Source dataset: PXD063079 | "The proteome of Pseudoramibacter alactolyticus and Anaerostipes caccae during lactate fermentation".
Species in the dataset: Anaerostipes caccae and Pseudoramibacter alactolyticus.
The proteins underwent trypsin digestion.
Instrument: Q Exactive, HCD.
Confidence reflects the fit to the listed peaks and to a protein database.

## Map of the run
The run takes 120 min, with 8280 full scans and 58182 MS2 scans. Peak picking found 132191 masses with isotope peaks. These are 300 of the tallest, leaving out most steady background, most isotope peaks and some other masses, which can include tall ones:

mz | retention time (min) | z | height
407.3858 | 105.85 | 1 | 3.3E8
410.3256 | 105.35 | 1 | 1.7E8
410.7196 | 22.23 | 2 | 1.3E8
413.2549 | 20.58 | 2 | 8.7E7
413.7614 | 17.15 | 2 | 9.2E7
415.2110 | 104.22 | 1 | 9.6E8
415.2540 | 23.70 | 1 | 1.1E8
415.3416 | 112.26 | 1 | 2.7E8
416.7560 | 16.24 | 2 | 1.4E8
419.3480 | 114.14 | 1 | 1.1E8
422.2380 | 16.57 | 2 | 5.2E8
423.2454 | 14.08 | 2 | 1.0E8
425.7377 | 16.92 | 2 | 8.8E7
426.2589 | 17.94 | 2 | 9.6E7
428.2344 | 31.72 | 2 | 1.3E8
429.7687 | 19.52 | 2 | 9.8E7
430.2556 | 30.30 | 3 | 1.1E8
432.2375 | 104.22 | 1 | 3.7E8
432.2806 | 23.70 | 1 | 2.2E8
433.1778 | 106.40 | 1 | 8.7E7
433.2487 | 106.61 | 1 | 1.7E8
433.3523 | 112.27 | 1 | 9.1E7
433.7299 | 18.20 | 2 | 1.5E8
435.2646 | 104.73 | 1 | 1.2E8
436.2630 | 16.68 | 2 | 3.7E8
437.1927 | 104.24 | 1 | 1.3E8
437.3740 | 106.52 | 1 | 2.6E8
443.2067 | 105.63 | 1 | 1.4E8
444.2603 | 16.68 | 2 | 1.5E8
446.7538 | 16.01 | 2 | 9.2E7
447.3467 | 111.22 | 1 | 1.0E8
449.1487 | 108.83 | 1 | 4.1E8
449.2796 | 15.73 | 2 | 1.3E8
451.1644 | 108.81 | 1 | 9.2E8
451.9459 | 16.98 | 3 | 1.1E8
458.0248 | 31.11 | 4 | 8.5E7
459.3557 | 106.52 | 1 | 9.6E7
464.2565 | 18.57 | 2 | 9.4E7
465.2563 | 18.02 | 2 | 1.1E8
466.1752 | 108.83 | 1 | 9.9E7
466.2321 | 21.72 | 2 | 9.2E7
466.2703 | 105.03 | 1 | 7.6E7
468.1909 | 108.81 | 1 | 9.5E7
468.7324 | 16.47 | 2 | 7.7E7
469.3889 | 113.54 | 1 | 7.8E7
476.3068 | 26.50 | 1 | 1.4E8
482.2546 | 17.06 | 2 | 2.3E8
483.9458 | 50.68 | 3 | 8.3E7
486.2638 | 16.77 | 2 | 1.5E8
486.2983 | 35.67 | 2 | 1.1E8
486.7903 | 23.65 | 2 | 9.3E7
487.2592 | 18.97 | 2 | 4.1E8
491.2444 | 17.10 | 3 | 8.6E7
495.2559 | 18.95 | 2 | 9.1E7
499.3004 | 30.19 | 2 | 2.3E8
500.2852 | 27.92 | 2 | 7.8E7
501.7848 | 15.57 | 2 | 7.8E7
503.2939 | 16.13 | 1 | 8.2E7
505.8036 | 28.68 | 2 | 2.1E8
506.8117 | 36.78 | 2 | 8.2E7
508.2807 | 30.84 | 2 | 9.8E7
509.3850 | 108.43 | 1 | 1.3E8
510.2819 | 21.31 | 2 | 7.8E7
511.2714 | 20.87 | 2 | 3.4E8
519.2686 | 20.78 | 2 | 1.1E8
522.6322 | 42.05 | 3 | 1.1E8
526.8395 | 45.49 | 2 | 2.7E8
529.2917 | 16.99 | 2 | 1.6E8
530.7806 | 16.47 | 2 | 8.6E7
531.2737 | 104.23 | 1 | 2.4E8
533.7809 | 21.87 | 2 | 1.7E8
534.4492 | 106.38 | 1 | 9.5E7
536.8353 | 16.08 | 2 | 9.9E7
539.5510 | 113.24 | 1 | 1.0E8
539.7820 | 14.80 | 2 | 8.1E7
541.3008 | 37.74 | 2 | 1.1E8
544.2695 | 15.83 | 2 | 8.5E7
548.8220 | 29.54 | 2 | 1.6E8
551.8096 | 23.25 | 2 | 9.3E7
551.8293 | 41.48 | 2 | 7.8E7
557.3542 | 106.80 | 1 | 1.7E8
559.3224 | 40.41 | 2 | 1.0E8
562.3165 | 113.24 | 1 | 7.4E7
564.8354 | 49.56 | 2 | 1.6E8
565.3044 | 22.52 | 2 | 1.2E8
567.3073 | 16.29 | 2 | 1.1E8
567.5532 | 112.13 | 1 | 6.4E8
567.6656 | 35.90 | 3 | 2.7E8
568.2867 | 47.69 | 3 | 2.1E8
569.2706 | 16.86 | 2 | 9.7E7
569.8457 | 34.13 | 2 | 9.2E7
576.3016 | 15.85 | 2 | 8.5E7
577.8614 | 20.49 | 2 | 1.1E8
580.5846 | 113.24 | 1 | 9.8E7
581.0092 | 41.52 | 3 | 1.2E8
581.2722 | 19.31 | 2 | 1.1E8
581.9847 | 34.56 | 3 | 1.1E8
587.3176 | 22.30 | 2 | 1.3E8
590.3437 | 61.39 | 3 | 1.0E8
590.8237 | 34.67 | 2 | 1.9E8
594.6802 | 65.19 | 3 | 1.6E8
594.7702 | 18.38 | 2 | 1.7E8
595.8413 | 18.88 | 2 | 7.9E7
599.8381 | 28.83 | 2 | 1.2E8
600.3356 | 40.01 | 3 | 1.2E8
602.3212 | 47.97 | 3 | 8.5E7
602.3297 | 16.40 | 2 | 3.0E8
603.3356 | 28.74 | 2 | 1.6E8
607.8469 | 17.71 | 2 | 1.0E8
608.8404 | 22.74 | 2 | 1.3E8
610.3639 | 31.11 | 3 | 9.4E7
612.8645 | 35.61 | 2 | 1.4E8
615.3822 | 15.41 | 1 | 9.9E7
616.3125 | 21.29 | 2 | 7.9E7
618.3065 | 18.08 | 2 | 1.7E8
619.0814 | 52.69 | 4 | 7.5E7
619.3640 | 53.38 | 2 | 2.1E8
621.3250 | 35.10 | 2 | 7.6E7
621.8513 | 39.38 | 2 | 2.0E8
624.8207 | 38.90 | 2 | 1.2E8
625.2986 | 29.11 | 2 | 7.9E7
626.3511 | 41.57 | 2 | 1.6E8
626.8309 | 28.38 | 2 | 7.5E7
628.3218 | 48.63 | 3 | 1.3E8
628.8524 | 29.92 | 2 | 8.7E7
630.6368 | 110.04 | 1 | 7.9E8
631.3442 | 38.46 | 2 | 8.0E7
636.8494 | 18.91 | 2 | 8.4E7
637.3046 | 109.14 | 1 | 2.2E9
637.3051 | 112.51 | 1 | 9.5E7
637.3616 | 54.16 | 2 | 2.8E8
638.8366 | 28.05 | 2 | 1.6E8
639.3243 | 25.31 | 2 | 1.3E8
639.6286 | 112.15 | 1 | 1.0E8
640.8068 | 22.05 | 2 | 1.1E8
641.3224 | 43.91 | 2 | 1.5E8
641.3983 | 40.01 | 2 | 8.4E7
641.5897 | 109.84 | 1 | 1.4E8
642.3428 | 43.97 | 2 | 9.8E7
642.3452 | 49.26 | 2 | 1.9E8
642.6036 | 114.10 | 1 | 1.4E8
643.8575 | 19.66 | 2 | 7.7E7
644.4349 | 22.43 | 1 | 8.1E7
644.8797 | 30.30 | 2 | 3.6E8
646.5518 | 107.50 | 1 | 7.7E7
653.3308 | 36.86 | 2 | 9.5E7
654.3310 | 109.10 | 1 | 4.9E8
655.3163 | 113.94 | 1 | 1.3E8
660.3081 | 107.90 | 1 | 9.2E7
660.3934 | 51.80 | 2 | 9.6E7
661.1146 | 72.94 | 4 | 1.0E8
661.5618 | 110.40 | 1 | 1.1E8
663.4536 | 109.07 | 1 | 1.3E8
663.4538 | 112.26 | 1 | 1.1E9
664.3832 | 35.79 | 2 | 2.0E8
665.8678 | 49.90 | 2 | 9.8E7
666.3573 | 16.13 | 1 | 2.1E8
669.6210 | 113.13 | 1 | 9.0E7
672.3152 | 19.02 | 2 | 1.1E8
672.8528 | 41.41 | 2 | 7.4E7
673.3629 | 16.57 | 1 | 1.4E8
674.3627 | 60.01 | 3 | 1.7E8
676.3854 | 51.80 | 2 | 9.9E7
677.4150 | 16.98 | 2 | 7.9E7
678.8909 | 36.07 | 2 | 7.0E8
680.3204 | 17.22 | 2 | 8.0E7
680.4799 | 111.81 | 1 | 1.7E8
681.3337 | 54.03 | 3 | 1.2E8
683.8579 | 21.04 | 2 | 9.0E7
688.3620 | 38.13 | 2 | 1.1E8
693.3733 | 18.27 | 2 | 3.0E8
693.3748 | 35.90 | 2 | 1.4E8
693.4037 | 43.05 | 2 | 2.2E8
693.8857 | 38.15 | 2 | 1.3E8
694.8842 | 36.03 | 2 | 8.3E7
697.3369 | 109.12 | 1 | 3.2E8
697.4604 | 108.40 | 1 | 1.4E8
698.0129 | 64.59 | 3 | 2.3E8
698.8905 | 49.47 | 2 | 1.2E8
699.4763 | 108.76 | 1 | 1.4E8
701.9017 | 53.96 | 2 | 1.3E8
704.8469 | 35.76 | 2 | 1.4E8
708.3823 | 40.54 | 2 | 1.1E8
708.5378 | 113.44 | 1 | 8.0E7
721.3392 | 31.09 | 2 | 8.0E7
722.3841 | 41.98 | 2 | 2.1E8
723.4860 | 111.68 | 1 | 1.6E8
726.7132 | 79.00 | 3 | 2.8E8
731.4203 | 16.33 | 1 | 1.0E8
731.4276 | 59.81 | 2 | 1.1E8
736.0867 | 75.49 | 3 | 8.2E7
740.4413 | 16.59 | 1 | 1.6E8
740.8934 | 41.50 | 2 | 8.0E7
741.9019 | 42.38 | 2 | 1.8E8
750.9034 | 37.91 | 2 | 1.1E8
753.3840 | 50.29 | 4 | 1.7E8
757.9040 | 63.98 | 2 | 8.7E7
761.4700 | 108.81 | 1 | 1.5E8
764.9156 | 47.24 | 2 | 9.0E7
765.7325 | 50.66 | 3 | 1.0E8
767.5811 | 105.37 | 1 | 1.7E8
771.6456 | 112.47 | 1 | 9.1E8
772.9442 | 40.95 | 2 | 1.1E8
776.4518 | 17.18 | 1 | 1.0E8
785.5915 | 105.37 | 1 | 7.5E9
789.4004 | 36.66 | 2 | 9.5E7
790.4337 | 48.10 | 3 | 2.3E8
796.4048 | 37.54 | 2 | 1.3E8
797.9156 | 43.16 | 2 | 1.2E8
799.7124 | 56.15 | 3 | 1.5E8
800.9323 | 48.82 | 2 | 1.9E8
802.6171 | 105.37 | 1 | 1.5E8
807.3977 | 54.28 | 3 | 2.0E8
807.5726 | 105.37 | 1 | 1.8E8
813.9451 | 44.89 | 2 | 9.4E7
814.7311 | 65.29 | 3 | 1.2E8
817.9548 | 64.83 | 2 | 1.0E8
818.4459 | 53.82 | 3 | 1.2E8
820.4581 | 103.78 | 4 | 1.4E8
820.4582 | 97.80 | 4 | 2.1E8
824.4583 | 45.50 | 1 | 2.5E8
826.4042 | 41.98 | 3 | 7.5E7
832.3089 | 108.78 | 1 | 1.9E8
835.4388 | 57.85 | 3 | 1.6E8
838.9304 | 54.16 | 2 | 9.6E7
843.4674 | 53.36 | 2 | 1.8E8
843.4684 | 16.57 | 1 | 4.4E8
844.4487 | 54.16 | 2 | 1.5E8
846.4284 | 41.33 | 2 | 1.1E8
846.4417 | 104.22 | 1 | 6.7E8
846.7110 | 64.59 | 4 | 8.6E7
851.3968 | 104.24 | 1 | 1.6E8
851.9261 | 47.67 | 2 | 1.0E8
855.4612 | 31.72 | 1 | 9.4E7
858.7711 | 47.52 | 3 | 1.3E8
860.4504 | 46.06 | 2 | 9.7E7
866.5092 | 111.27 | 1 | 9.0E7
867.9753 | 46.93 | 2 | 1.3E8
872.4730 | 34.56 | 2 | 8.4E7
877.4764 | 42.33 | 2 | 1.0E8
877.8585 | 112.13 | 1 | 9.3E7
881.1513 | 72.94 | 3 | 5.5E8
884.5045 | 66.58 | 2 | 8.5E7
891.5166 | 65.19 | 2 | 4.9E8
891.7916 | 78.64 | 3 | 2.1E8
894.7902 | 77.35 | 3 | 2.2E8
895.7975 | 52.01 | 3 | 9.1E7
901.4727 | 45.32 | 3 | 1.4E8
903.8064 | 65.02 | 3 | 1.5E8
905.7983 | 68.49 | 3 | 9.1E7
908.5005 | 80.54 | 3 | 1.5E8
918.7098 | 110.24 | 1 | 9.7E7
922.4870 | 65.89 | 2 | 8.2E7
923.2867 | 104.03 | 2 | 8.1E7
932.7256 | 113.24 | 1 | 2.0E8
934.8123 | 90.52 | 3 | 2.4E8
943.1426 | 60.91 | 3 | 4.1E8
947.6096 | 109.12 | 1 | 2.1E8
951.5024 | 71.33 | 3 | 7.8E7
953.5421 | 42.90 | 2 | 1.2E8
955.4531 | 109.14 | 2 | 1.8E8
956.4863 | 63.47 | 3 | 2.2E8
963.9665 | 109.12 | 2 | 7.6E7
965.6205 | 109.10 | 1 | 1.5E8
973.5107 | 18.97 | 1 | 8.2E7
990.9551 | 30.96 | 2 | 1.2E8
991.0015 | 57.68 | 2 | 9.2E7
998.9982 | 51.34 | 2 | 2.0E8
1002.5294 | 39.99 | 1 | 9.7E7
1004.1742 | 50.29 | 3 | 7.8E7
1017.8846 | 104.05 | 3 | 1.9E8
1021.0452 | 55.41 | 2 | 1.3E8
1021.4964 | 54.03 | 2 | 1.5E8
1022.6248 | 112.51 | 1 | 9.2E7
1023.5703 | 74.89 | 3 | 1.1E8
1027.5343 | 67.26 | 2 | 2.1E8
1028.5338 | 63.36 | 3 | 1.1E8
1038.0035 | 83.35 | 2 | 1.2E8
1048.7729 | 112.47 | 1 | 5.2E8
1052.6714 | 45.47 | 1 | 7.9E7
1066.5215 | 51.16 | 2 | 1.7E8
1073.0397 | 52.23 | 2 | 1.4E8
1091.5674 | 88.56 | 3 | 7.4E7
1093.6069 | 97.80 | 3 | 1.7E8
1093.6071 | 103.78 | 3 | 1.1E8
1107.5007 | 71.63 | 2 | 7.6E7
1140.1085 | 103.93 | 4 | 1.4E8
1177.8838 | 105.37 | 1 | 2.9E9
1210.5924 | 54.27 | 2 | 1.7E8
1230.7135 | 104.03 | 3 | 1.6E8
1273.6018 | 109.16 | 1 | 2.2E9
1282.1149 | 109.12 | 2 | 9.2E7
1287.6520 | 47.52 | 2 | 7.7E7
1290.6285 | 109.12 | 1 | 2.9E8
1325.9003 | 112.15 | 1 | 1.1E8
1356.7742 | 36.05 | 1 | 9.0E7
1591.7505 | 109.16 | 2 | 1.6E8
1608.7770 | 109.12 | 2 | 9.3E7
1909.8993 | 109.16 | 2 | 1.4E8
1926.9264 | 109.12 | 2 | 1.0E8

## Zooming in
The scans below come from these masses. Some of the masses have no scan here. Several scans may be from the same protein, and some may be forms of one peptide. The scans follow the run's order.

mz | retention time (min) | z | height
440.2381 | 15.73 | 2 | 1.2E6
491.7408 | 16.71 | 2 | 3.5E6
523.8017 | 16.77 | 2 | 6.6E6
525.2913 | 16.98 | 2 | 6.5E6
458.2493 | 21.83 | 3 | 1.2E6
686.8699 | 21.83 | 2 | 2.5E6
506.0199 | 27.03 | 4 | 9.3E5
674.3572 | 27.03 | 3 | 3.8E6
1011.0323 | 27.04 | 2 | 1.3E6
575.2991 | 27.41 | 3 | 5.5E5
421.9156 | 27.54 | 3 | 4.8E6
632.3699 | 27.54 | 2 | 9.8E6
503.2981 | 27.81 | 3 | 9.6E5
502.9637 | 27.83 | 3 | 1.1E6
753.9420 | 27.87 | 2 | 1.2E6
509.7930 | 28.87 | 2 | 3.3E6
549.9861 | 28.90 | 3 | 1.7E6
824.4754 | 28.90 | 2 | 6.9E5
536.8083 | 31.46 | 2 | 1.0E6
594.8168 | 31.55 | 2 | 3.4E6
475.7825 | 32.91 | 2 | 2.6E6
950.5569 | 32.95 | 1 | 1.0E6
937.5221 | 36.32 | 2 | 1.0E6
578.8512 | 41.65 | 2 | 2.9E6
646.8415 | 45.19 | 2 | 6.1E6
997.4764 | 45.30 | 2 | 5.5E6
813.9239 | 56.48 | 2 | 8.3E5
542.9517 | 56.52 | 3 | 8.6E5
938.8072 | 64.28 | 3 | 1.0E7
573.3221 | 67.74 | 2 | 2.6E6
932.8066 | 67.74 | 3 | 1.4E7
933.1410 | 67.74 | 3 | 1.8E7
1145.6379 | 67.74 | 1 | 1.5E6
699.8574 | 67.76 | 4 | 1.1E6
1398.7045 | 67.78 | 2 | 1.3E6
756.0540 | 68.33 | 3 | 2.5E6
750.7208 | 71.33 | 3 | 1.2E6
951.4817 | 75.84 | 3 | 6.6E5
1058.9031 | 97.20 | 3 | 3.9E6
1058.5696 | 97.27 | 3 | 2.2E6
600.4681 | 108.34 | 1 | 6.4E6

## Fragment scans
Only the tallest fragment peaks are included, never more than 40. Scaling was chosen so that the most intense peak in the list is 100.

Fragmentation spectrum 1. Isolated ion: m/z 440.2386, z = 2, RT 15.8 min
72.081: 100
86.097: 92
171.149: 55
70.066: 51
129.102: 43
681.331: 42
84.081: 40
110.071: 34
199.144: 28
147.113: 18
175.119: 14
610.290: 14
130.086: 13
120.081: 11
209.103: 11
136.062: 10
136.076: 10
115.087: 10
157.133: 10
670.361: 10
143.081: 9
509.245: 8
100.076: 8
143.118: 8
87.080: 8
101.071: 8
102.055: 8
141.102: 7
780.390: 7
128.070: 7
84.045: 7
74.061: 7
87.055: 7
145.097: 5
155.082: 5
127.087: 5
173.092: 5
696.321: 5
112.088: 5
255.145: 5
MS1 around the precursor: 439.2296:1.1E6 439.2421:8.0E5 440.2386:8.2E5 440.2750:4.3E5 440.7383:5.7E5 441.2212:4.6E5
What each peak is: 72.081 is immonium V; 171.149 is a_2; 681.331 is y_7; 199.144 is b_2; 175.119 is y_1; 610.290 is y_6; 136.076 is immonium Y; 509.245 is y_5; 780.390 is y_8; 74.061 is immonium T; 112.088 is immonium R-NH3
What it could be:
1. VVATGGYGR [99%]
Source protein: Type III pantothenate kinase (coaX, E6MGL4)

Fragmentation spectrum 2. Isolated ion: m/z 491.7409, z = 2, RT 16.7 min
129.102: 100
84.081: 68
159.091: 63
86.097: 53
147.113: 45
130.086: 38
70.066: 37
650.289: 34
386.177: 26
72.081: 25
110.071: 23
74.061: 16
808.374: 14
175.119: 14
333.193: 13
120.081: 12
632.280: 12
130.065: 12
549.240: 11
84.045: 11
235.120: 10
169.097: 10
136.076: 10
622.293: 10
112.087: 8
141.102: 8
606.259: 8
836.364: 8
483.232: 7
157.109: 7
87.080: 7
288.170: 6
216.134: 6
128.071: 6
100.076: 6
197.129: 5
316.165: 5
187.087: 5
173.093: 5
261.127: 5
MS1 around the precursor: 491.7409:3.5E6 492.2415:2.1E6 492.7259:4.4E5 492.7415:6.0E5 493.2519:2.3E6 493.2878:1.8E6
What each peak is: 129.102 is y_1-H2O; 84.081 is immonium K-NH3; 159.091 is immonium W; 147.113 is y_1; 130.086 is y_1-NH3; 650.289 is b_5; 386.177 is b_3; 74.061 is immonium T; 808.374 is a_6; 333.193 is y_2; 632.280 is b_5-H2O; 549.240 is b_4; 136.076 is immonium Y; 622.293 is a_5; 112.087 is immonium R-NH3; 836.364 is b_6; 316.165 is y_2-NH3
What it could be:
1. RNDYTWK [70%]
Source protein: 4-hydroxy-3-methylbut-2-enyl diphosphate reductase (ispH, E6MGB2), if the peptide is right

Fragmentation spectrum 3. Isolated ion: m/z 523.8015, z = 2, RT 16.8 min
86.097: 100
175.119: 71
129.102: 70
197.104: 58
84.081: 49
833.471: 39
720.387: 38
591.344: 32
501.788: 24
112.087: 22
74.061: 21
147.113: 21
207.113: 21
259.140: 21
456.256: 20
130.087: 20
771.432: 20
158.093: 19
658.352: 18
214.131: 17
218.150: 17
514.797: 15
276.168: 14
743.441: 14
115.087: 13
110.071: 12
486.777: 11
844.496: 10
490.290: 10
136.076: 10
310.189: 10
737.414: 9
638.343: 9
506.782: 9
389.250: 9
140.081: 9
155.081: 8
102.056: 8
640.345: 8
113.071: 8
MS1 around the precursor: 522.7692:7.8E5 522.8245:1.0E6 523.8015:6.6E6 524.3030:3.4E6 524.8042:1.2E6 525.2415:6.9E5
What each peak is: 86.097 is immonium L/I; 175.119 is y_1; 197.104 is b_2-NH3; 833.471 is y_7; 720.387 is y_6; 591.344 is y_5; 112.087 is immonium R-NH3; 74.061 is immonium T; 259.140 is y_2-NH3; 456.256 is b_4; 771.432 is b_7; 158.093 is y_1-NH3; 658.352 is b_6; 214.131 is b_2; 514.797 is p-H2O(2+); 276.168 is y_2; 743.441 is a_7; 486.777 is y_8-NH3(2+); 310.189 is b_3-NH3; 389.250 is y_3; 102.056 is immonium E; 640.345 is b_6-H2O
What it could be:
1. GRIETTLTR [99%]
Source protein: Large ribosomal subunit protein bL17 (rplQ, E6MHJ6)

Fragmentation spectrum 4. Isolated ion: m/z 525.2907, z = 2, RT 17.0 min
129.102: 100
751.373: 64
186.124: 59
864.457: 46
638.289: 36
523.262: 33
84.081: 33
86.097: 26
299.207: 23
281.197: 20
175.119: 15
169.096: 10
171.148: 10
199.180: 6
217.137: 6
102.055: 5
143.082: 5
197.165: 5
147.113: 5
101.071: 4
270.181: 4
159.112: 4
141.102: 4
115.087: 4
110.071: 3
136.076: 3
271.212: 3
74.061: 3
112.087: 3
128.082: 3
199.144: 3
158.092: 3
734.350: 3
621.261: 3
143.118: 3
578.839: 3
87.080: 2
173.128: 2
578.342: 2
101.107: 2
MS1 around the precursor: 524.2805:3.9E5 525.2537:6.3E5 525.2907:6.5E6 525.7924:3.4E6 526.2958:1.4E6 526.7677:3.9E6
What each peak is: 751.373 is y_6; 186.124 is b_2; 864.457 is y_7; 638.289 is y_5; 523.262 is y_4; 84.081 is immonium K-NH3; 86.097 is immonium L/I; 299.207 is b_3; 281.197 is b_3-H2O; 175.119 is y_1; 169.096 is b_2-NH3; 136.076 is immonium Y; 271.212 is a_3; 112.087 is immonium R-NH3; 158.092 is y_1-NH3; 734.350 is y_6-NH3; 621.261 is y_5-NH3; 101.107 is immonium K
What it could be:
1. GKIIDYNAR [99%]
Source protein: 4-hydroxy-3-methylbut-2-enyl diphosphate reductase (ispH, E6MGB2)

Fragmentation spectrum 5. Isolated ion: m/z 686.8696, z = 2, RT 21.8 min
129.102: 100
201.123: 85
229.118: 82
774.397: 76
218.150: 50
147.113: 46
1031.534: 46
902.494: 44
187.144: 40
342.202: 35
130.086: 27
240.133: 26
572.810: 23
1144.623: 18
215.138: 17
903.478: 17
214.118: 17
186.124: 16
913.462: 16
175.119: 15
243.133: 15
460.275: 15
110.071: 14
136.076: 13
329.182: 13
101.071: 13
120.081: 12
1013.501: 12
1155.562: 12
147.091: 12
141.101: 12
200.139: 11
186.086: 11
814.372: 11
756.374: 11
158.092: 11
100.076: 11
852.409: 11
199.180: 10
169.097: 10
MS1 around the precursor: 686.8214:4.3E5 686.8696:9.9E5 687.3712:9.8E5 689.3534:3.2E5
What each peak is: 129.102 is y_1-H2O; 201.123 is a_2; 229.118 is b_2; 774.397 is y_7; 218.150 is y_2; 147.113 is y_1; 1031.534 is y_9; 902.494 is y_8; 342.202 is b_3; 130.086 is y_1-NH3; 572.810 is y_10(2+); 1144.623 is y_10; 215.138 is int LE-CO; 186.124 is int KG; 913.462 is b_8; 243.133 is int LE; 460.275 is y_4; 329.182 is y_3-H2O; 101.071 is immonium Q; 200.139 is y_2-H2O; 186.086 is int GQ; 158.092 is int GQ-CO
What it could be:
1. DLLEKGQEIEAK [99%]
Source protein: 4-hydroxy-3-methylbut-2-enyl diphosphate reductase (ispH, E6MGB2)

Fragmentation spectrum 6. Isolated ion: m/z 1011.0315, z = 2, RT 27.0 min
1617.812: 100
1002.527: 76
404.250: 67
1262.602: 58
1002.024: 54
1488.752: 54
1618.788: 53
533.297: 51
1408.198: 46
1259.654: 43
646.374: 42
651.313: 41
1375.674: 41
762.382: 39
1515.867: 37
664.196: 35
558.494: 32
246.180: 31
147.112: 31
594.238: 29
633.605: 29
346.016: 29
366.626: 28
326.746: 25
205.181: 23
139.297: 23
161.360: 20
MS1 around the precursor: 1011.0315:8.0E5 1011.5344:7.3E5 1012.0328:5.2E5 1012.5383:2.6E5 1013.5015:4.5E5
What each peak is: 1617.812 is b_13; 1002.527 is p-NH3(2+); 404.250 is y_4; 1262.602 is b_10; 1002.024 is p-H2O(2+); 1488.752 is b_12; 533.297 is y_5; 646.374 is y_6; 1375.674 is b_11; 762.382 is b_6; 246.180 is y_2; 147.112 is y_1
What it could be:
1. RLEEAYKNEEILEGTVK [90%]
Source protein: 4-hydroxy-3-methylbut-2-enyl diphosphate reductase (ispH, E6MGB2)

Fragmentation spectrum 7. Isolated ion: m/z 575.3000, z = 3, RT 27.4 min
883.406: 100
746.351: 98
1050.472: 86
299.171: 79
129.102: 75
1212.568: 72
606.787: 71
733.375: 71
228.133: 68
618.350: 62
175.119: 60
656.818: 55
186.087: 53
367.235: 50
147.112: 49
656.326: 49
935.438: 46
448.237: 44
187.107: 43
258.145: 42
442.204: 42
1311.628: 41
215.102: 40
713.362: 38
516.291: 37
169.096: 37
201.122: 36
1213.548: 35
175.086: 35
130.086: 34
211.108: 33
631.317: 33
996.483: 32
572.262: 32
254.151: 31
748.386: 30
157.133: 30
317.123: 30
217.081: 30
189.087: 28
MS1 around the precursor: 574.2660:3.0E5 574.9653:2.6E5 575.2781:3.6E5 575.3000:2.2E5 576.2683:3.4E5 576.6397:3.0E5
What each peak is: 883.406 is y_8; 746.351 is y_7; 299.171 is b_3; 1212.568 is y_11; 606.787 is y_11(2+); 228.133 is b_2; 175.119 is y_1; 186.087 is int NA; 656.326 is y_12(2+); 442.204 is y_8(2+); 1311.628 is y_12; 516.291 is y_5; 201.122 is int VT; 211.108 is b_2-NH3; 631.317 is y_6; 996.483 is y_9; 748.386 is y_14(2+); 217.081 is int TD; 189.087 is int TD-CO
What it could be:
1. INAIVTDLHDDNGAVR as its M+1 isotope [99%]
Source protein: 4-hydroxy-3-methylbut-2-enyl diphosphate reductase (ispH, E6MGB2)

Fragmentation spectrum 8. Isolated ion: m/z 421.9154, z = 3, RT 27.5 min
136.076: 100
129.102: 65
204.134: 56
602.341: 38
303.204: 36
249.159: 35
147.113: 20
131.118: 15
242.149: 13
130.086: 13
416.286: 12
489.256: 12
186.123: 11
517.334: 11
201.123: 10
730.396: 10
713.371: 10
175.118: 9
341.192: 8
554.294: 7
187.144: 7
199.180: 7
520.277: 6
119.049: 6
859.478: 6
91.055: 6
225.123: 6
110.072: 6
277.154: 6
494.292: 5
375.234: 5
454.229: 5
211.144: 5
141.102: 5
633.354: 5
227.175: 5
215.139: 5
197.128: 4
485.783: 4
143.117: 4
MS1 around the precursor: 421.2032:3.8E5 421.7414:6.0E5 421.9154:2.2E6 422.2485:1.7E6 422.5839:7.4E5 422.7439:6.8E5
What each peak is: 136.076 is immonium Y; 129.102 is y_1-H2O; 204.134 is y_2; 303.204 is y_3; 249.159 is a_2; 147.113 is y_1; 130.086 is y_1-NH3; 416.286 is y_4; 186.123 is y_2-H2O; 517.334 is y_5; 187.144 is int TL-CO; 520.277 is b_4; 859.478 is y_8; 277.154 is b_2; 494.292 is y_9(2+); 633.354 is b_5; 215.139 is int TL; 197.128 is int TL-H2O; 485.783 is y_9-NH3(2+)
What it could be:
1. YIKDLNTLVGK [99%]
Source protein: 4-hydroxy-3-methylbut-2-enyl diphosphate reductase (ispH, E6MGB2)

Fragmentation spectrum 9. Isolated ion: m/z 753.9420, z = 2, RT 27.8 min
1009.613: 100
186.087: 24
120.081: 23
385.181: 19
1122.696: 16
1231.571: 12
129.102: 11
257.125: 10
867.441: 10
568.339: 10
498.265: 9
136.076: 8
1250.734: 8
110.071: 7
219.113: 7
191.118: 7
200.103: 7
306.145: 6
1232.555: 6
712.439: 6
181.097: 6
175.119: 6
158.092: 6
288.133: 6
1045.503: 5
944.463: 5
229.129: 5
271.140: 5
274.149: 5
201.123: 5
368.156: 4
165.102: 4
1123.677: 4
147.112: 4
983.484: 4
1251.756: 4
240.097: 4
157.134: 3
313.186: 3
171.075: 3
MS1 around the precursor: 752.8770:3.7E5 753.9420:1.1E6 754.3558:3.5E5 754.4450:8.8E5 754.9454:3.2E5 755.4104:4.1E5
What each peak is: 1009.613 is y_9; 186.087 is b_2; 385.181 is b_4; 1122.696 is y_10; 257.125 is b_3; 498.265 is b_5; 1250.734 is y_11; 200.103 is int AQ; 712.439 is y_6; 175.119 is y_1; 158.092 is a_2; 229.129 is a_3; 271.140 is int AAQ; 201.123 is int SI; 368.156 is b_4-NH3; 240.097 is b_3-NH3; 313.186 is int AQL
What it could be:
1. NAAQLPSIAIQKPR [90%]
Source protein: Type III pantothenate kinase (coaX, E6MGL4)

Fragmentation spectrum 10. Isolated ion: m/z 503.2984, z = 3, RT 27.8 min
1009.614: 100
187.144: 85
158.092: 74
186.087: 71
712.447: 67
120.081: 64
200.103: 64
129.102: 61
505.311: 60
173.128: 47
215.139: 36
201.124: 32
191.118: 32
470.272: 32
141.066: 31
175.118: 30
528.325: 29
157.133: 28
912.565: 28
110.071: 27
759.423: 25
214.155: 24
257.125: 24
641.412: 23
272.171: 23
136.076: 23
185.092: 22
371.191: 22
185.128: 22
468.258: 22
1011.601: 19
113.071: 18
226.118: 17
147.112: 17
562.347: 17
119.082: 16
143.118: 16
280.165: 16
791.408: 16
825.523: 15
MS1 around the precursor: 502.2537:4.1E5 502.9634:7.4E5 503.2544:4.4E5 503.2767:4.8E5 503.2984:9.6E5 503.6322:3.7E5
What each peak is: 1009.614 is y_9; 158.092 is a_2; 186.087 is b_2; 712.447 is y_6; 505.311 is y_9(2+); 175.118 is y_1; 528.325 is y_4; 912.565 is y_8; 257.125 is b_3; 641.412 is y_5; 272.171 is y_2; 825.523 is y_7
What it could be:
1. NAAQLPSIAIQKPR as its M+1 isotope [99%]
Source protein: Type III pantothenate kinase (coaX, E6MGL4)

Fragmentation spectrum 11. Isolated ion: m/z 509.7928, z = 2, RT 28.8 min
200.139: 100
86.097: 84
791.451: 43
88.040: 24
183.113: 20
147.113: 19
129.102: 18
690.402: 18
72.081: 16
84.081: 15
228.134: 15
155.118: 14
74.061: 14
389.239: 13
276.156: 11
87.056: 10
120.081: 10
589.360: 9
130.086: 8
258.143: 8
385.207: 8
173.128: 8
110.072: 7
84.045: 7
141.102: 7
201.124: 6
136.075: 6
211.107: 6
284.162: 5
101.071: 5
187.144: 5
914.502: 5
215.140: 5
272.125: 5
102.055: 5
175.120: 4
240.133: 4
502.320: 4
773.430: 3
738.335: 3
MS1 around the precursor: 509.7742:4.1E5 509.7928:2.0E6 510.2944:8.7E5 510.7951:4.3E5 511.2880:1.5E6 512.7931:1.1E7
What each peak is: 200.139 is a_2; 86.097 is immonium L/I; 791.451 is y_7; 183.113 is int SL-H2O; 147.113 is y_1; 129.102 is y_1-H2O; 690.402 is y_6; 84.081 is immonium K-NH3; 228.134 is b_2; 74.061 is immonium T; 389.239 is y_3; 276.156 is y_2; 87.056 is a_1; 589.360 is y_5; 130.086 is y_1-NH3; 258.143 is y_2-H2O; 173.128 is int SL-CO; 84.045 is immonium E-H2O; 201.124 is int SL; 211.107 is b_2-NH3; 187.144 is int LT-CO; 215.140 is int LT; 102.055 is immonium E; 502.320 is y_4
What it could be:
1. NLTTSLLEK [99%]
Source protein: Large ribosomal subunit protein bL17 (rplQ, E6MHJ6)

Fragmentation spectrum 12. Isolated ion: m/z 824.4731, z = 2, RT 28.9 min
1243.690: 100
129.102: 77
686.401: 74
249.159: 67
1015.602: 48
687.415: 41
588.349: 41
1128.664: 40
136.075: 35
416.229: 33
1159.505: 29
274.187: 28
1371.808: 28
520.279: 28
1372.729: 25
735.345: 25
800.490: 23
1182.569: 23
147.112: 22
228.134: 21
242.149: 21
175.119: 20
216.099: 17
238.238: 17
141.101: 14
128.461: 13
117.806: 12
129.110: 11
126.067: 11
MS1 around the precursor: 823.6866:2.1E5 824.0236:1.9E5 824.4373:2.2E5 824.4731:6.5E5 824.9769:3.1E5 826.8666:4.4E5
Compared with scan 8, the neutral mass is about 384.21 Da heavier. Recurring here: that scan's b_4. Shifted by that mass, divided by the ion's charge: scan 8's y_2 to 588.349 (y_5 here), y_3 to 687.415 (y_6 here), y_4 to 800.490 (y_7 here), y_8 to 1243.690 (y_11 here), y_9(2+) to 686.401 (y_12(2+) here).
What each peak is: 1243.690 is y_11; 686.401 is y_12(2+); 249.159 is a_2; 1015.602 is y_9; 687.415 is y_6; 588.349 is y_5; 1128.664 is y_10; 136.075 is immonium Y; 274.187 is y_2; 1371.808 is y_12; 520.279 is b_4; 800.490 is y_7; 228.134 is int LN; 175.119 is y_1; 216.099 is int NT
What it could be:
1. YIKDLNTLVGKEVR [99%]
Source protein: 4-hydroxy-3-methylbut-2-enyl diphosphate reductase (ispH, E6MGB2)

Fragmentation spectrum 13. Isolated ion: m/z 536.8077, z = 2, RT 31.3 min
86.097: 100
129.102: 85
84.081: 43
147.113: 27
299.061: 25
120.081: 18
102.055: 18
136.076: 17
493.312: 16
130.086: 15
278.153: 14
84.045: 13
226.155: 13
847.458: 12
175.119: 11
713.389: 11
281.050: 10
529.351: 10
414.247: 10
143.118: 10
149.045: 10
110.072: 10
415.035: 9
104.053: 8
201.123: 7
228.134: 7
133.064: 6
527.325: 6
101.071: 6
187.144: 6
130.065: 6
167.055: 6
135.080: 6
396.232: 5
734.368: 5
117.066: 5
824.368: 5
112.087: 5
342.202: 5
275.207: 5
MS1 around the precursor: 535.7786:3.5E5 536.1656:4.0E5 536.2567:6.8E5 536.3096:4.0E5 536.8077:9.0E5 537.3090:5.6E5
What each peak is: 86.097 is immonium L/I; 129.102 is y_1-H2O; 84.081 is immonium K-NH3; 147.113 is y_1; 130.086 is y_1-NH3; 278.153 is y_2; 226.155 is b_2; 847.458 is y_7; 104.053 is immonium M; 734.368 is y_6; 342.202 is int IDI
What it could be:
1. PKIDILDMK [99%]
Source protein: Large ribosomal subunit protein uL4 (rplD, E6MHM5)

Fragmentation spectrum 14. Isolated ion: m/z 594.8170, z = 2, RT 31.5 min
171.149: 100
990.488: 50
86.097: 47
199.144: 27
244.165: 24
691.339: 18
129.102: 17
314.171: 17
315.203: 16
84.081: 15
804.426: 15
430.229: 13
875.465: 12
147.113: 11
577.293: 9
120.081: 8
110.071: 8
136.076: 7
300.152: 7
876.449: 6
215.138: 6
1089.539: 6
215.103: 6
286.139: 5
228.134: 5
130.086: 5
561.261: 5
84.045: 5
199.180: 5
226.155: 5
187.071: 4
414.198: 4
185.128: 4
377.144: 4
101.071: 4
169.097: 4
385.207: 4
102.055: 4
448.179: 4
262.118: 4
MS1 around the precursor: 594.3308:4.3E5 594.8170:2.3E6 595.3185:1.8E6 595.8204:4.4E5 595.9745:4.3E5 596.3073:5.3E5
What each peak is: 171.149 is a_2; 990.488 is y_9; 86.097 is immonium L/I; 199.144 is b_2; 244.165 is y_2; 691.339 is y_6; 129.102 is y_1-H2O; 314.171 is b_3; 315.203 is y_3; 84.081 is immonium K-NH3; 804.426 is y_7; 430.229 is y_4; 875.465 is y_8; 147.113 is y_1; 577.293 is y_5; 120.081 is immonium F; 215.103 is int VD; 286.139 is int VDA; 228.134 is int LN; 130.086 is y_1-NH3; 226.155 is y_2-H2O; 187.071 is int DA; 414.198 is int DALN; 185.128 is int AL; 377.144 is int NFD; 169.097 is int AP; 385.207 is b_4; 448.179 is int NFDA; 262.118 is int NF
What it could be:
1. VVDALNFDAPK [99%]
Source protein: Large ribosomal subunit protein uL4 (rplD, E6MHM5)

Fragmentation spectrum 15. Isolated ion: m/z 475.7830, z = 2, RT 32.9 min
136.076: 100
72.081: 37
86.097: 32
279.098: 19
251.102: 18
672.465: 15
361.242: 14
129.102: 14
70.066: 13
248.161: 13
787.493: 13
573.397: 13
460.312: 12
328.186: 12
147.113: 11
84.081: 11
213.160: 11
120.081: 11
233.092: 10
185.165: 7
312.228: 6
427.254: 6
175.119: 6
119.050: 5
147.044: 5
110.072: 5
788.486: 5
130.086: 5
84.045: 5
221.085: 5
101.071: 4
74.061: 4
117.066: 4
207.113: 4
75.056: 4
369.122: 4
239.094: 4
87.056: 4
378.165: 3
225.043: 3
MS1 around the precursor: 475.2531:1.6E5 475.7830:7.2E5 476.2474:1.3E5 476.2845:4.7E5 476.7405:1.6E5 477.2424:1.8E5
What each peak is: 136.076 is immonium Y; 72.081 is immonium V; 86.097 is immonium L/I; 279.098 is b_2; 251.102 is a_2; 672.465 is y_6; 361.242 is y_3; 129.102 is y_1-H2O; 248.161 is y_2; 787.493 is y_7; 573.397 is y_5; 460.312 is y_4; 328.186 is int DVL; 147.113 is y_1; 84.081 is immonium K-NH3; 213.160 is int VL; 185.165 is int VL-CO; 312.228 is int VLV; 427.254 is int DVLV; 130.086 is y_1-NH3; 74.061 is immonium T; 378.165 is b_3
What it could be:
1. YDVLVLTK [99%]
Source protein: Large ribosomal subunit protein uL4 (rplD, E6MHM5)

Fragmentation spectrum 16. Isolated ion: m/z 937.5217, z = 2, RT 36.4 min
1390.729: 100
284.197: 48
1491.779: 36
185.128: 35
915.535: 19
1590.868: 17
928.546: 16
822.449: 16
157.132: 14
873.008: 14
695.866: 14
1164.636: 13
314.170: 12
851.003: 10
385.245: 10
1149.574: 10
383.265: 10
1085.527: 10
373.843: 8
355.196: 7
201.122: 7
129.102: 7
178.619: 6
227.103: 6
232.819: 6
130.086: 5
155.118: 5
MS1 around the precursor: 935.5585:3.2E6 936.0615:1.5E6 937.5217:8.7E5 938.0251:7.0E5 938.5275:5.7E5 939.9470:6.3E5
What each peak is: 1390.729 is y_12; 284.197 is b_3; 1491.779 is y_13; 185.128 is b_2; 822.449 is y_7; 157.132 is a_2; 695.866 is y_12(2+); 1164.636 is y_10; 383.265 is b_4; 355.196 is int PEK; 201.122 is int VT; 227.103 is int PE
What it could be:
1. ALVVTPEKVDNVYLSAR [90%]
Source protein: Large ribosomal subunit protein uL4 (rplD, E6MHM5)

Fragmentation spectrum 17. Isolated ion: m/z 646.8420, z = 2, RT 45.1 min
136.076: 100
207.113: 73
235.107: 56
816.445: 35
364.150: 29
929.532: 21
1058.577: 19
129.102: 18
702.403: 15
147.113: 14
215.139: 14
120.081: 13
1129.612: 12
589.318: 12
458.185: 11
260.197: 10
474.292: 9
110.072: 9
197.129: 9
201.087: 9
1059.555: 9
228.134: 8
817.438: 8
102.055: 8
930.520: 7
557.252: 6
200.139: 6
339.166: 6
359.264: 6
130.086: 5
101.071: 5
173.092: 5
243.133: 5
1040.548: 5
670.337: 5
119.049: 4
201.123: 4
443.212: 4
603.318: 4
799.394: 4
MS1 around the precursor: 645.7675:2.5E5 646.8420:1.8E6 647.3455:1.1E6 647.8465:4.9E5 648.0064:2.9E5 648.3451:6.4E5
What each peak is: 136.076 is immonium Y; 207.113 is a_2; 235.107 is b_2; 816.445 is y_7; 364.150 is b_3; 929.532 is y_8; 1058.577 is y_9; 129.102 is y_1-H2O; 702.403 is y_6; 147.113 is y_1; 215.139 is int EI-CO; 1129.612 is y_10; 589.318 is y_5; 458.185 is int NLDD; 260.197 is y_2; 474.292 is y_4; 201.087 is int AE; 228.134 is int IN; 102.055 is immonium E; 200.139 is int IN-CO; 359.264 is y_3; 130.086 is y_1-NH3; 173.092 is int AE-CO; 243.133 is int EI; 443.212 is int LDDV
What it could be:
1. YAEINLDDVLK [99%]
Source protein: 4-hydroxy-3-methylbut-2-enyl diphosphate reductase (ispH, E6MGB2)

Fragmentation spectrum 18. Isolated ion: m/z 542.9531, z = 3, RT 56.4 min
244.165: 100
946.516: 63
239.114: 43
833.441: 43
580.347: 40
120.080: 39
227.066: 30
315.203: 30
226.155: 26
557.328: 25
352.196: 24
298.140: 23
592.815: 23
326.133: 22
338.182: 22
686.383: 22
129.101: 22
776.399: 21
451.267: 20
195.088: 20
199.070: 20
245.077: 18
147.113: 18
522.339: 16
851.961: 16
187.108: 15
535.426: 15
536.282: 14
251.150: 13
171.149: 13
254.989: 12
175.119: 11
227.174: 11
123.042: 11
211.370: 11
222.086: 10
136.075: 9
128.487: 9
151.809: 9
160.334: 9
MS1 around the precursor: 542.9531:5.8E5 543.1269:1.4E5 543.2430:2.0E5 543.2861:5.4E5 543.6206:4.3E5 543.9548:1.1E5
What each peak is: 244.165 is y_2; 946.516 is y_8; 239.114 is int TH; 833.441 is y_7; 120.080 is immonium F; 227.066 is b_2-H2O; 315.203 is y_3; 226.155 is y_2-H2O; 557.328 is y_5; 352.196 is int THL; 592.815 is y_10(2+); 326.133 is b_3-H2O; 338.182 is int VTH; 129.101 is y_1-H2O; 776.399 is b_7-H2O; 451.267 is int VTHL; 245.077 is b_2; 147.113 is y_1; 251.150 is int HL
What it could be:
1. EDVVTHLFEEIAPK [99%]
Source protein: Large ribosomal subunit protein bL17 (rplQ, E6MHJ6)

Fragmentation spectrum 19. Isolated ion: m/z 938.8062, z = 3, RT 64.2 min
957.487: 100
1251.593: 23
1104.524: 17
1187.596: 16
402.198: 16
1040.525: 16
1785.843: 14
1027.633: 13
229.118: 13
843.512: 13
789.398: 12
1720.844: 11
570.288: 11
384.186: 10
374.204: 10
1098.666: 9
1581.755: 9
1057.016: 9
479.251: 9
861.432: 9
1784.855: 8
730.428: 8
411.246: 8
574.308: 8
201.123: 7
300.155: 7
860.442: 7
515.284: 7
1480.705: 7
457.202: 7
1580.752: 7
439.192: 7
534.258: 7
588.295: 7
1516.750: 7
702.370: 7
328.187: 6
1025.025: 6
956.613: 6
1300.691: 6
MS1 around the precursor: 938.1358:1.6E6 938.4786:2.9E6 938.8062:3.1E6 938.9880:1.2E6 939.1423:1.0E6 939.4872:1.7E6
What each peak is: 957.487 is y_8; 1251.593 is y_10; 1104.524 is y_9; 1187.596 is y_10-CH4SO; 1040.525 is y_9-CH4SO; 229.118 is int DI; 789.398 is y_6; 1720.844 is y_15-CH4SO; 570.288 is b_7-H2O; 384.186 is int PASQ; 1581.755 is y_13 13C; 479.251 is y_8(2+); 1784.855 is y_15; 411.246 is y_3; 574.308 is y_4; 201.123 is int DI-CO; 860.442 is y_7; 457.202 is b_6-H2O; 1580.752 is y_13; 588.295 is b_7; 1516.750 is y_13-CH4SO; 702.370 is y_5; 328.187 is int IVD
What it could be:
1. SVSGSGLIVDIGFTDIFM[+15.9949]PASQYHVR as its M+2 isotope [90%]
Source protein: 4-hydroxy-3-methylbut-2-enyl diphosphate reductase (ispH, E6MGB2)

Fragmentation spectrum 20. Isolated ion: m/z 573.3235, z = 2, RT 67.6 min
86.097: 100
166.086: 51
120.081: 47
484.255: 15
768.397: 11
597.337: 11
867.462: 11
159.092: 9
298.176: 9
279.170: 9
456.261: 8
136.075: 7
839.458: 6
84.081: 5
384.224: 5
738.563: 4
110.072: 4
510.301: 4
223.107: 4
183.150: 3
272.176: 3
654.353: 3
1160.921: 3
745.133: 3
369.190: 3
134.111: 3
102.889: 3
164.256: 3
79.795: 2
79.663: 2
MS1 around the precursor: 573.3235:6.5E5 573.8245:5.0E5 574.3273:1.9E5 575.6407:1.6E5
What each peak is: 86.097 is immonium L/I; 166.086 is y_1; 120.081 is immonium F; 484.255 is b_4; 768.397 is b_8; 597.337 is b_5; 867.462 is b_9; 159.092 is immonium W; 298.176 is b_3; 279.170 is y_2; 456.261 is a_4; 654.353 is b_6
What it could be:
1. SPLWIGGGVIF [99%]
Source protein: Large ribosomal subunit protein uL4 (rplD, E6MHM5)

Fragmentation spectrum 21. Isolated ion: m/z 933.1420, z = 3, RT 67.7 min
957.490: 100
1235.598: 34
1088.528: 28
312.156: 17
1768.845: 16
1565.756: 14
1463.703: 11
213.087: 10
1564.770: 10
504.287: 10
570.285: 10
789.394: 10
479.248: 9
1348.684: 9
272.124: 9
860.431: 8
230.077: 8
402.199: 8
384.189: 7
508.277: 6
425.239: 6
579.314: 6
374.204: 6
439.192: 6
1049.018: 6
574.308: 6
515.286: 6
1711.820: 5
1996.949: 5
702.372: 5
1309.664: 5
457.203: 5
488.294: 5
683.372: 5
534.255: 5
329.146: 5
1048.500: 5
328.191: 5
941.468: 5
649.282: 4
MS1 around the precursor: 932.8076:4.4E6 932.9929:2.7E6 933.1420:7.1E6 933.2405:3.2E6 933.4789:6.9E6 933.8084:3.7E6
What each peak is: 957.490 is y_8; 1235.598 is y_10; 1088.528 is y_9; 1768.845 is y_15; 1463.703 is y_12; 1564.770 is y_13; 570.285 is b_7-H2O; 789.394 is y_6; 479.248 is y_8(2+); 1348.684 is y_11; 860.431 is y_7; 384.189 is int PASQ; 574.308 is y_4; 1711.820 is y_14; 1996.949 is y_17; 702.372 is y_5; 457.203 is b_6-H2O; 683.372 is b_8-H2O; 941.468 is y_16(2+)
What it could be:
1. SVSGSGLIVDIGFTDIFMPASQYHVR as its M+1 isotope [99%]
Source protein: 4-hydroxy-3-methylbut-2-enyl diphosphate reductase (ispH, E6MGB2)

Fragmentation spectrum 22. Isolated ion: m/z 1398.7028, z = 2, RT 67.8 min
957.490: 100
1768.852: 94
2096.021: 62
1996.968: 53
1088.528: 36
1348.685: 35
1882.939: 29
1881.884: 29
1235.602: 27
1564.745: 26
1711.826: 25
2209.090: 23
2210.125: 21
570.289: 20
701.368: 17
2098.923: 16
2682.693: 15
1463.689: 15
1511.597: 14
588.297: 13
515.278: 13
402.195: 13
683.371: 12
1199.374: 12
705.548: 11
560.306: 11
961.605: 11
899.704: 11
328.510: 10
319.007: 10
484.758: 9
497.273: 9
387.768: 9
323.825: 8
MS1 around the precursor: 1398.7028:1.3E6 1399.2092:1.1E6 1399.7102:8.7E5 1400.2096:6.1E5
What each peak is: 957.490 is y_8; 1768.852 is y_15; 2096.021 is y_18; 1996.968 is y_17; 1088.528 is y_9; 1348.685 is y_11; 1235.602 is y_10; 1564.745 is y_13; 1711.826 is y_14; 2209.090 is y_19; 570.289 is b_7-H2O; 1463.689 is y_12; 588.297 is b_7; 683.371 is b_8-H2O; 560.306 is a_7
What it could be:
1. SVSGSGLIVDIGFTDIFMPASQYHVR [90%]
Source protein: 4-hydroxy-3-methylbut-2-enyl diphosphate reductase (ispH, E6MGB2)

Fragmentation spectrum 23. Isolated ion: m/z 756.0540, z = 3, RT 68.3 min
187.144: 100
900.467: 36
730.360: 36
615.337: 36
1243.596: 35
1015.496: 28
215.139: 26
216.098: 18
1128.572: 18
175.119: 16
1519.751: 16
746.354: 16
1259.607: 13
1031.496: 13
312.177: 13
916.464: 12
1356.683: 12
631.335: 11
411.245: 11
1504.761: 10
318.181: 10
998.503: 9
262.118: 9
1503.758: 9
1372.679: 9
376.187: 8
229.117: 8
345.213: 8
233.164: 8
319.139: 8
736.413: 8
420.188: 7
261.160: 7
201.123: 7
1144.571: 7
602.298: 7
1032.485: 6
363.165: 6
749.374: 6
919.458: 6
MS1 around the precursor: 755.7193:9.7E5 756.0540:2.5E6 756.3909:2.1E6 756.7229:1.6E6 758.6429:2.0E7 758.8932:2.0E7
What each peak is: none made
What it could be: not identified

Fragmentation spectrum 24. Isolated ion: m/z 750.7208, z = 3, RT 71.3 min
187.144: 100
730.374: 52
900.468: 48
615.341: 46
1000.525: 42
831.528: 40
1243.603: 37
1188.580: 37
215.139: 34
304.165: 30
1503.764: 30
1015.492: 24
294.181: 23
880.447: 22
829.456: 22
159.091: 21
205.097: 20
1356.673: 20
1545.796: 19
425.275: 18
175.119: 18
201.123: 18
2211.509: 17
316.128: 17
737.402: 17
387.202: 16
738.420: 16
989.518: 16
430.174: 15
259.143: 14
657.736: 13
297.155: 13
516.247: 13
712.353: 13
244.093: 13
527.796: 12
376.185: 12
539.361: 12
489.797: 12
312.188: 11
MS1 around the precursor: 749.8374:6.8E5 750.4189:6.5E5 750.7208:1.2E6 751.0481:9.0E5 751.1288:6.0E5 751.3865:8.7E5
What each peak is: 187.144 is a_2; 730.374 is y_6; 900.468 is y_8; 615.341 is y_5; 1243.603 is y_11; 215.139 is b_2; 304.165 is int GFV; 1503.764 is y_13; 1015.492 is y_9; 205.097 is int FG; 1356.673 is y_12; 175.119 is y_1; 712.353 is y_6-H2O; 376.185 is int FID
What it could be:
1. TITNFGIFIDLDGIDGFVHR [90%]
Source protein: 4-hydroxy-3-methylbut-2-enyl diphosphate reductase (ispH, E6MGB2)

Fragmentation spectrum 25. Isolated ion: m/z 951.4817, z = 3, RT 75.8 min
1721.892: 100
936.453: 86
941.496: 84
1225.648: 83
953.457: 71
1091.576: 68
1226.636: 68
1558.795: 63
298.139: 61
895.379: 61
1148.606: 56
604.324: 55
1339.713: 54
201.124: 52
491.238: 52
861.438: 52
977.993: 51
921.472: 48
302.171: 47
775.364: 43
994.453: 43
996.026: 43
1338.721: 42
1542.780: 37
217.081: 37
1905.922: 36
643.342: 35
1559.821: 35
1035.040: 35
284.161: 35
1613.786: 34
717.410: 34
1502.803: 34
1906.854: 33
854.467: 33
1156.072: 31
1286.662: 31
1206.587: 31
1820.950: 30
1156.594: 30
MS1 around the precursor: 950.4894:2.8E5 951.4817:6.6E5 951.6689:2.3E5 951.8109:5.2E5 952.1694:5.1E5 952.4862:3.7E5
What each peak is: 1721.892 is y_15; 941.496 is y_8; 1225.648 is y_11; 1558.795 is y_14; 298.139 is b_3-H2O; 604.324 is y_5; 1339.713 is y_12 13C; 491.238 is y_4; 861.438 is y_15(2+); 302.171 is int TVT; 996.026 is y_18(2+); 1338.721 is y_12; 217.081 is b_2; 284.161 is int TVT-H2O; 717.410 is y_6; 854.467 is y_7; 1820.950 is y_16
What it could be:
1. DTVTNMQAGLVYGYIGQVSHIIGQMR as its M+1 isotope [90%]
Source protein: Type III pantothenate kinase (coaX, E6MGL4)

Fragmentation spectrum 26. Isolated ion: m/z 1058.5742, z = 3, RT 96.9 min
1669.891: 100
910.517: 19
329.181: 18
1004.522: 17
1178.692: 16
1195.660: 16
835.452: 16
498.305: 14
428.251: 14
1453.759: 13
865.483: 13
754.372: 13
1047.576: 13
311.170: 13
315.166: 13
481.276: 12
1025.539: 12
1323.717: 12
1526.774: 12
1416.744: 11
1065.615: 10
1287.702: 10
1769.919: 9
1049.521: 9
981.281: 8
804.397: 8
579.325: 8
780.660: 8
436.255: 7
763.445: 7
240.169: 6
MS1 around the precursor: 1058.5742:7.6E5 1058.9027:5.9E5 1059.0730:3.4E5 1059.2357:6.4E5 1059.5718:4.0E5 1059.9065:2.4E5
What each peak is: 1669.891 is y_15; 329.181 is b_3; 1004.522 is y_8; 835.452 is y_15(2+); 428.251 is b_4; 754.372 is y_6; 311.170 is b_3-H2O; 315.166 is int TNV; 1416.744 is y_12; 1287.702 is y_11
What it could be:
1. ITNVLDFGAFAEIIPGVEGLIHISEISYR [90%]
Source protein: 4-hydroxy-3-methylbut-2-enyl diphosphate reductase (ispH, E6MGB2)

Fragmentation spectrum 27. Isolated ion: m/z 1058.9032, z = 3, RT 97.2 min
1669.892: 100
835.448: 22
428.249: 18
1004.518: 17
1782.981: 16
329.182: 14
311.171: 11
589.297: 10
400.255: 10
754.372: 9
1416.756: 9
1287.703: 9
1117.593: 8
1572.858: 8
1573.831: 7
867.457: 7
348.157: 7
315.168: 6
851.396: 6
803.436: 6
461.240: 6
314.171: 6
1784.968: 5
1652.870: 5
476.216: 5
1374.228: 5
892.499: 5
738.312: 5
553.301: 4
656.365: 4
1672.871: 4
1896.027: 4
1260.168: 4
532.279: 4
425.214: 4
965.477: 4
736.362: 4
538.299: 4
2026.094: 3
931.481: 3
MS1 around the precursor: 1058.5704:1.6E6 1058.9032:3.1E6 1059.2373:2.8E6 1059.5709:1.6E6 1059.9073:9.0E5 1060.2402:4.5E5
What each peak is: 1669.892 is y_15; 835.448 is y_15(2+); 428.249 is b_4; 1004.518 is y_8; 1782.981 is y_16; 329.182 is b_3; 311.171 is b_3-H2O; 400.255 is a_4; 754.372 is y_6; 1416.756 is y_12; 1287.703 is y_11; 1117.593 is y_9; 867.457 is y_7; 348.157 is int FAE; 315.168 is int TNV; 803.436 is b_7; 461.240 is int FAEI; 314.171 is int AEI; 1652.870 is y_15-NH3; 553.301 is int PGVEGL; 656.365 is b_6; 425.214 is y_3; 736.362 is y_6-H2O; 538.299 is y_4; 931.481 is b_9
What it could be:
1. ITNVLDFGAFAEIIPGVEGLIHISEISYR as its M+1 isotope [99%]
Source protein: 4-hydroxy-3-methylbut-2-enyl diphosphate reductase (ispH, E6MGB2)

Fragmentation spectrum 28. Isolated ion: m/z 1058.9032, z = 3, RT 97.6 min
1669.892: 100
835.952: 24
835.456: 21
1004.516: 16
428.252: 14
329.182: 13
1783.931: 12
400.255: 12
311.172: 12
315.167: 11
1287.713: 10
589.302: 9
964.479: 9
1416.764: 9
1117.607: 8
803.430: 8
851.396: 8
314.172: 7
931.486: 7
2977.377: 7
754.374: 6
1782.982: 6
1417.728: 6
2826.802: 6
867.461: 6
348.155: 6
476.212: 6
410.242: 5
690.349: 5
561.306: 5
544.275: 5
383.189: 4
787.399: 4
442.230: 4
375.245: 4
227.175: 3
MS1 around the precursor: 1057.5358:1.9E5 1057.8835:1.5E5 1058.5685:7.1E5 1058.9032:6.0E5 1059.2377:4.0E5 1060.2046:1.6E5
What each peak is: 1669.892 is y_15; 835.952 is y_15(2+) 13C; 835.456 is y_15(2+); 1004.516 is y_8; 428.252 is b_4; 329.182 is b_3; 400.255 is a_4; 311.172 is b_3-H2O; 315.167 is int TNV; 1287.713 is y_11; 1416.764 is y_12; 1117.607 is y_9; 803.430 is b_7; 314.172 is int AEI; 931.486 is b_9; 754.374 is y_6; 1782.982 is y_16; 867.461 is y_7; 348.155 is int FAE; 410.242 is b_4-H2O; 442.230 is int NVLD; 227.175 is int II
What it could be:
1. ITNVLDFGAFAEIIPGVEGLIHISEISYR as its M+1 isotope [90%]
Source protein: 4-hydroxy-3-methylbut-2-enyl diphosphate reductase (ispH, E6MGB2)

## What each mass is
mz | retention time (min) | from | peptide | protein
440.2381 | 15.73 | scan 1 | VVATGGYGR | coaX
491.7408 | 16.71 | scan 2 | RNDYTWK (uncertain) | ispH, if the peptide is right
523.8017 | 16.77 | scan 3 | GRIETTLTR | rplQ
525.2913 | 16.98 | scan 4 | GKIIDYNAR | ispH
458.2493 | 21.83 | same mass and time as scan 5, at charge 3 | DLLEKGQEIEAK | ispH
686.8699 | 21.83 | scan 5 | DLLEKGQEIEAK | ispH
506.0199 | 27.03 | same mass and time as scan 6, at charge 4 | RLEEAYKNEEILEGTVK | ispH
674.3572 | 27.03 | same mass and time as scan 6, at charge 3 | RLEEAYKNEEILEGTVK | ispH
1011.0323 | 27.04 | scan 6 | RLEEAYKNEEILEGTVK | ispH
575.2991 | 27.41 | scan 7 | INAIVTDLHDDNGAVR as its M+1 isotope | ispH
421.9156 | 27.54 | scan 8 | YIKDLNTLVGK | ispH
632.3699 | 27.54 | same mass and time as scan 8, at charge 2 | YIKDLNTLVGK | ispH
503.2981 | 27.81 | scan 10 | NAAQLPSIAIQKPR as its M+1 isotope | coaX
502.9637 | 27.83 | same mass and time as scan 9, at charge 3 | NAAQLPSIAIQKPR | coaX
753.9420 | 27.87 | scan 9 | NAAQLPSIAIQKPR | coaX
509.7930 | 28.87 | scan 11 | NLTTSLLEK | rplQ
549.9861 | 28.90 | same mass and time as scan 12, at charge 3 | YIKDLNTLVGKEVR | ispH
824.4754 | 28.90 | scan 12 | YIKDLNTLVGKEVR | ispH
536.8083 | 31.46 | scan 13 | PKIDILDMK | rplD
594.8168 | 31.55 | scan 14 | VVDALNFDAPK | rplD
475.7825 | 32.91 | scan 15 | YDVLVLTK | rplD
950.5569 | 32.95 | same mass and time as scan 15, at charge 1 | YDVLVLTK | rplD
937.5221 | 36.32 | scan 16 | ALVVTPEKVDNVYLSAR | rplD
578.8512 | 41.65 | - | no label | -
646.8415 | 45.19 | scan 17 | YAEINLDDVLK | ispH
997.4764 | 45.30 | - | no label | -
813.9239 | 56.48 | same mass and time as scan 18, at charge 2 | EDVVTHLFEEIAPK | rplQ
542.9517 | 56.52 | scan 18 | EDVVTHLFEEIAPK | rplQ
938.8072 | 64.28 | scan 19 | SVSGSGLIVDIGFTDIFM[+15.9949]PASQYHVR as its M+2 isotope | ispH
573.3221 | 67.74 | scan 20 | SPLWIGGGVIF | rplD
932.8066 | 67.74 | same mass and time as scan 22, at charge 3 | SVSGSGLIVDIGFTDIFMPASQYHVR | ispH
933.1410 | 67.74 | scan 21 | SVSGSGLIVDIGFTDIFMPASQYHVR as its M+1 isotope | ispH
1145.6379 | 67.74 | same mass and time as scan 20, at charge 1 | SPLWIGGGVIF | rplD
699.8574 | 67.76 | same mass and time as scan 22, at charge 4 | SVSGSGLIVDIGFTDIFMPASQYHVR | ispH
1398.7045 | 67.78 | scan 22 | SVSGSGLIVDIGFTDIFMPASQYHVR | ispH
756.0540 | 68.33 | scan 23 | no label | -
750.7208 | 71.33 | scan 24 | TITNFGIFIDLDGIDGFVHR | ispH
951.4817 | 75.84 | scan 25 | DTVTNMQAGLVYGYIGQVSHIIGQMR as its M+1 isotope | coaX
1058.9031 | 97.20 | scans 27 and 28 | ITNVLDFGAFAEIIPGVEGLIHISEISYR as its M+1 isotope | ispH
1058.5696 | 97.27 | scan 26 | ITNVLDFGAFAEIIPGVEGLIHISEISYR | ispH
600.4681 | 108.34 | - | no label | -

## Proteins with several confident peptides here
- Scans 1, 9, 10 and 25: 3 peptides of Type III pantothenate kinase (coaX, E6MGL4). These scans cover residues 164-177, 183-208 and 218-226 of its 264 residues.
- Scans 3, 11 and 18: 3 peptides of Large ribosomal subunit protein bL17 (rplQ, E6MHJ6). These scans cover residues 20-37 and 70-83 of its 113 residues.
- Scans 4, 5, 6, 7, 8, 12, 17, 19, 21, 22, 24, 26, 27 and 28: 10 peptides of 4-hydroxy-3-methylbut-2-enyl diphosphate reductase (ispH, E6MGB2). These scans cover residues 363-378, 392-457, 488-498, 503-522, 535-546 and 586-614 of its 728 residues. Scan 2 may belong here too.
- Scans 13, 14, 15, 16 and 20: 5 peptides of Large ribosomal subunit protein uL4 (rplD, E6MHM5). These scans cover residues 2-10, 80-90, 125-135, 151-167 and 188-195 of its 206 residues.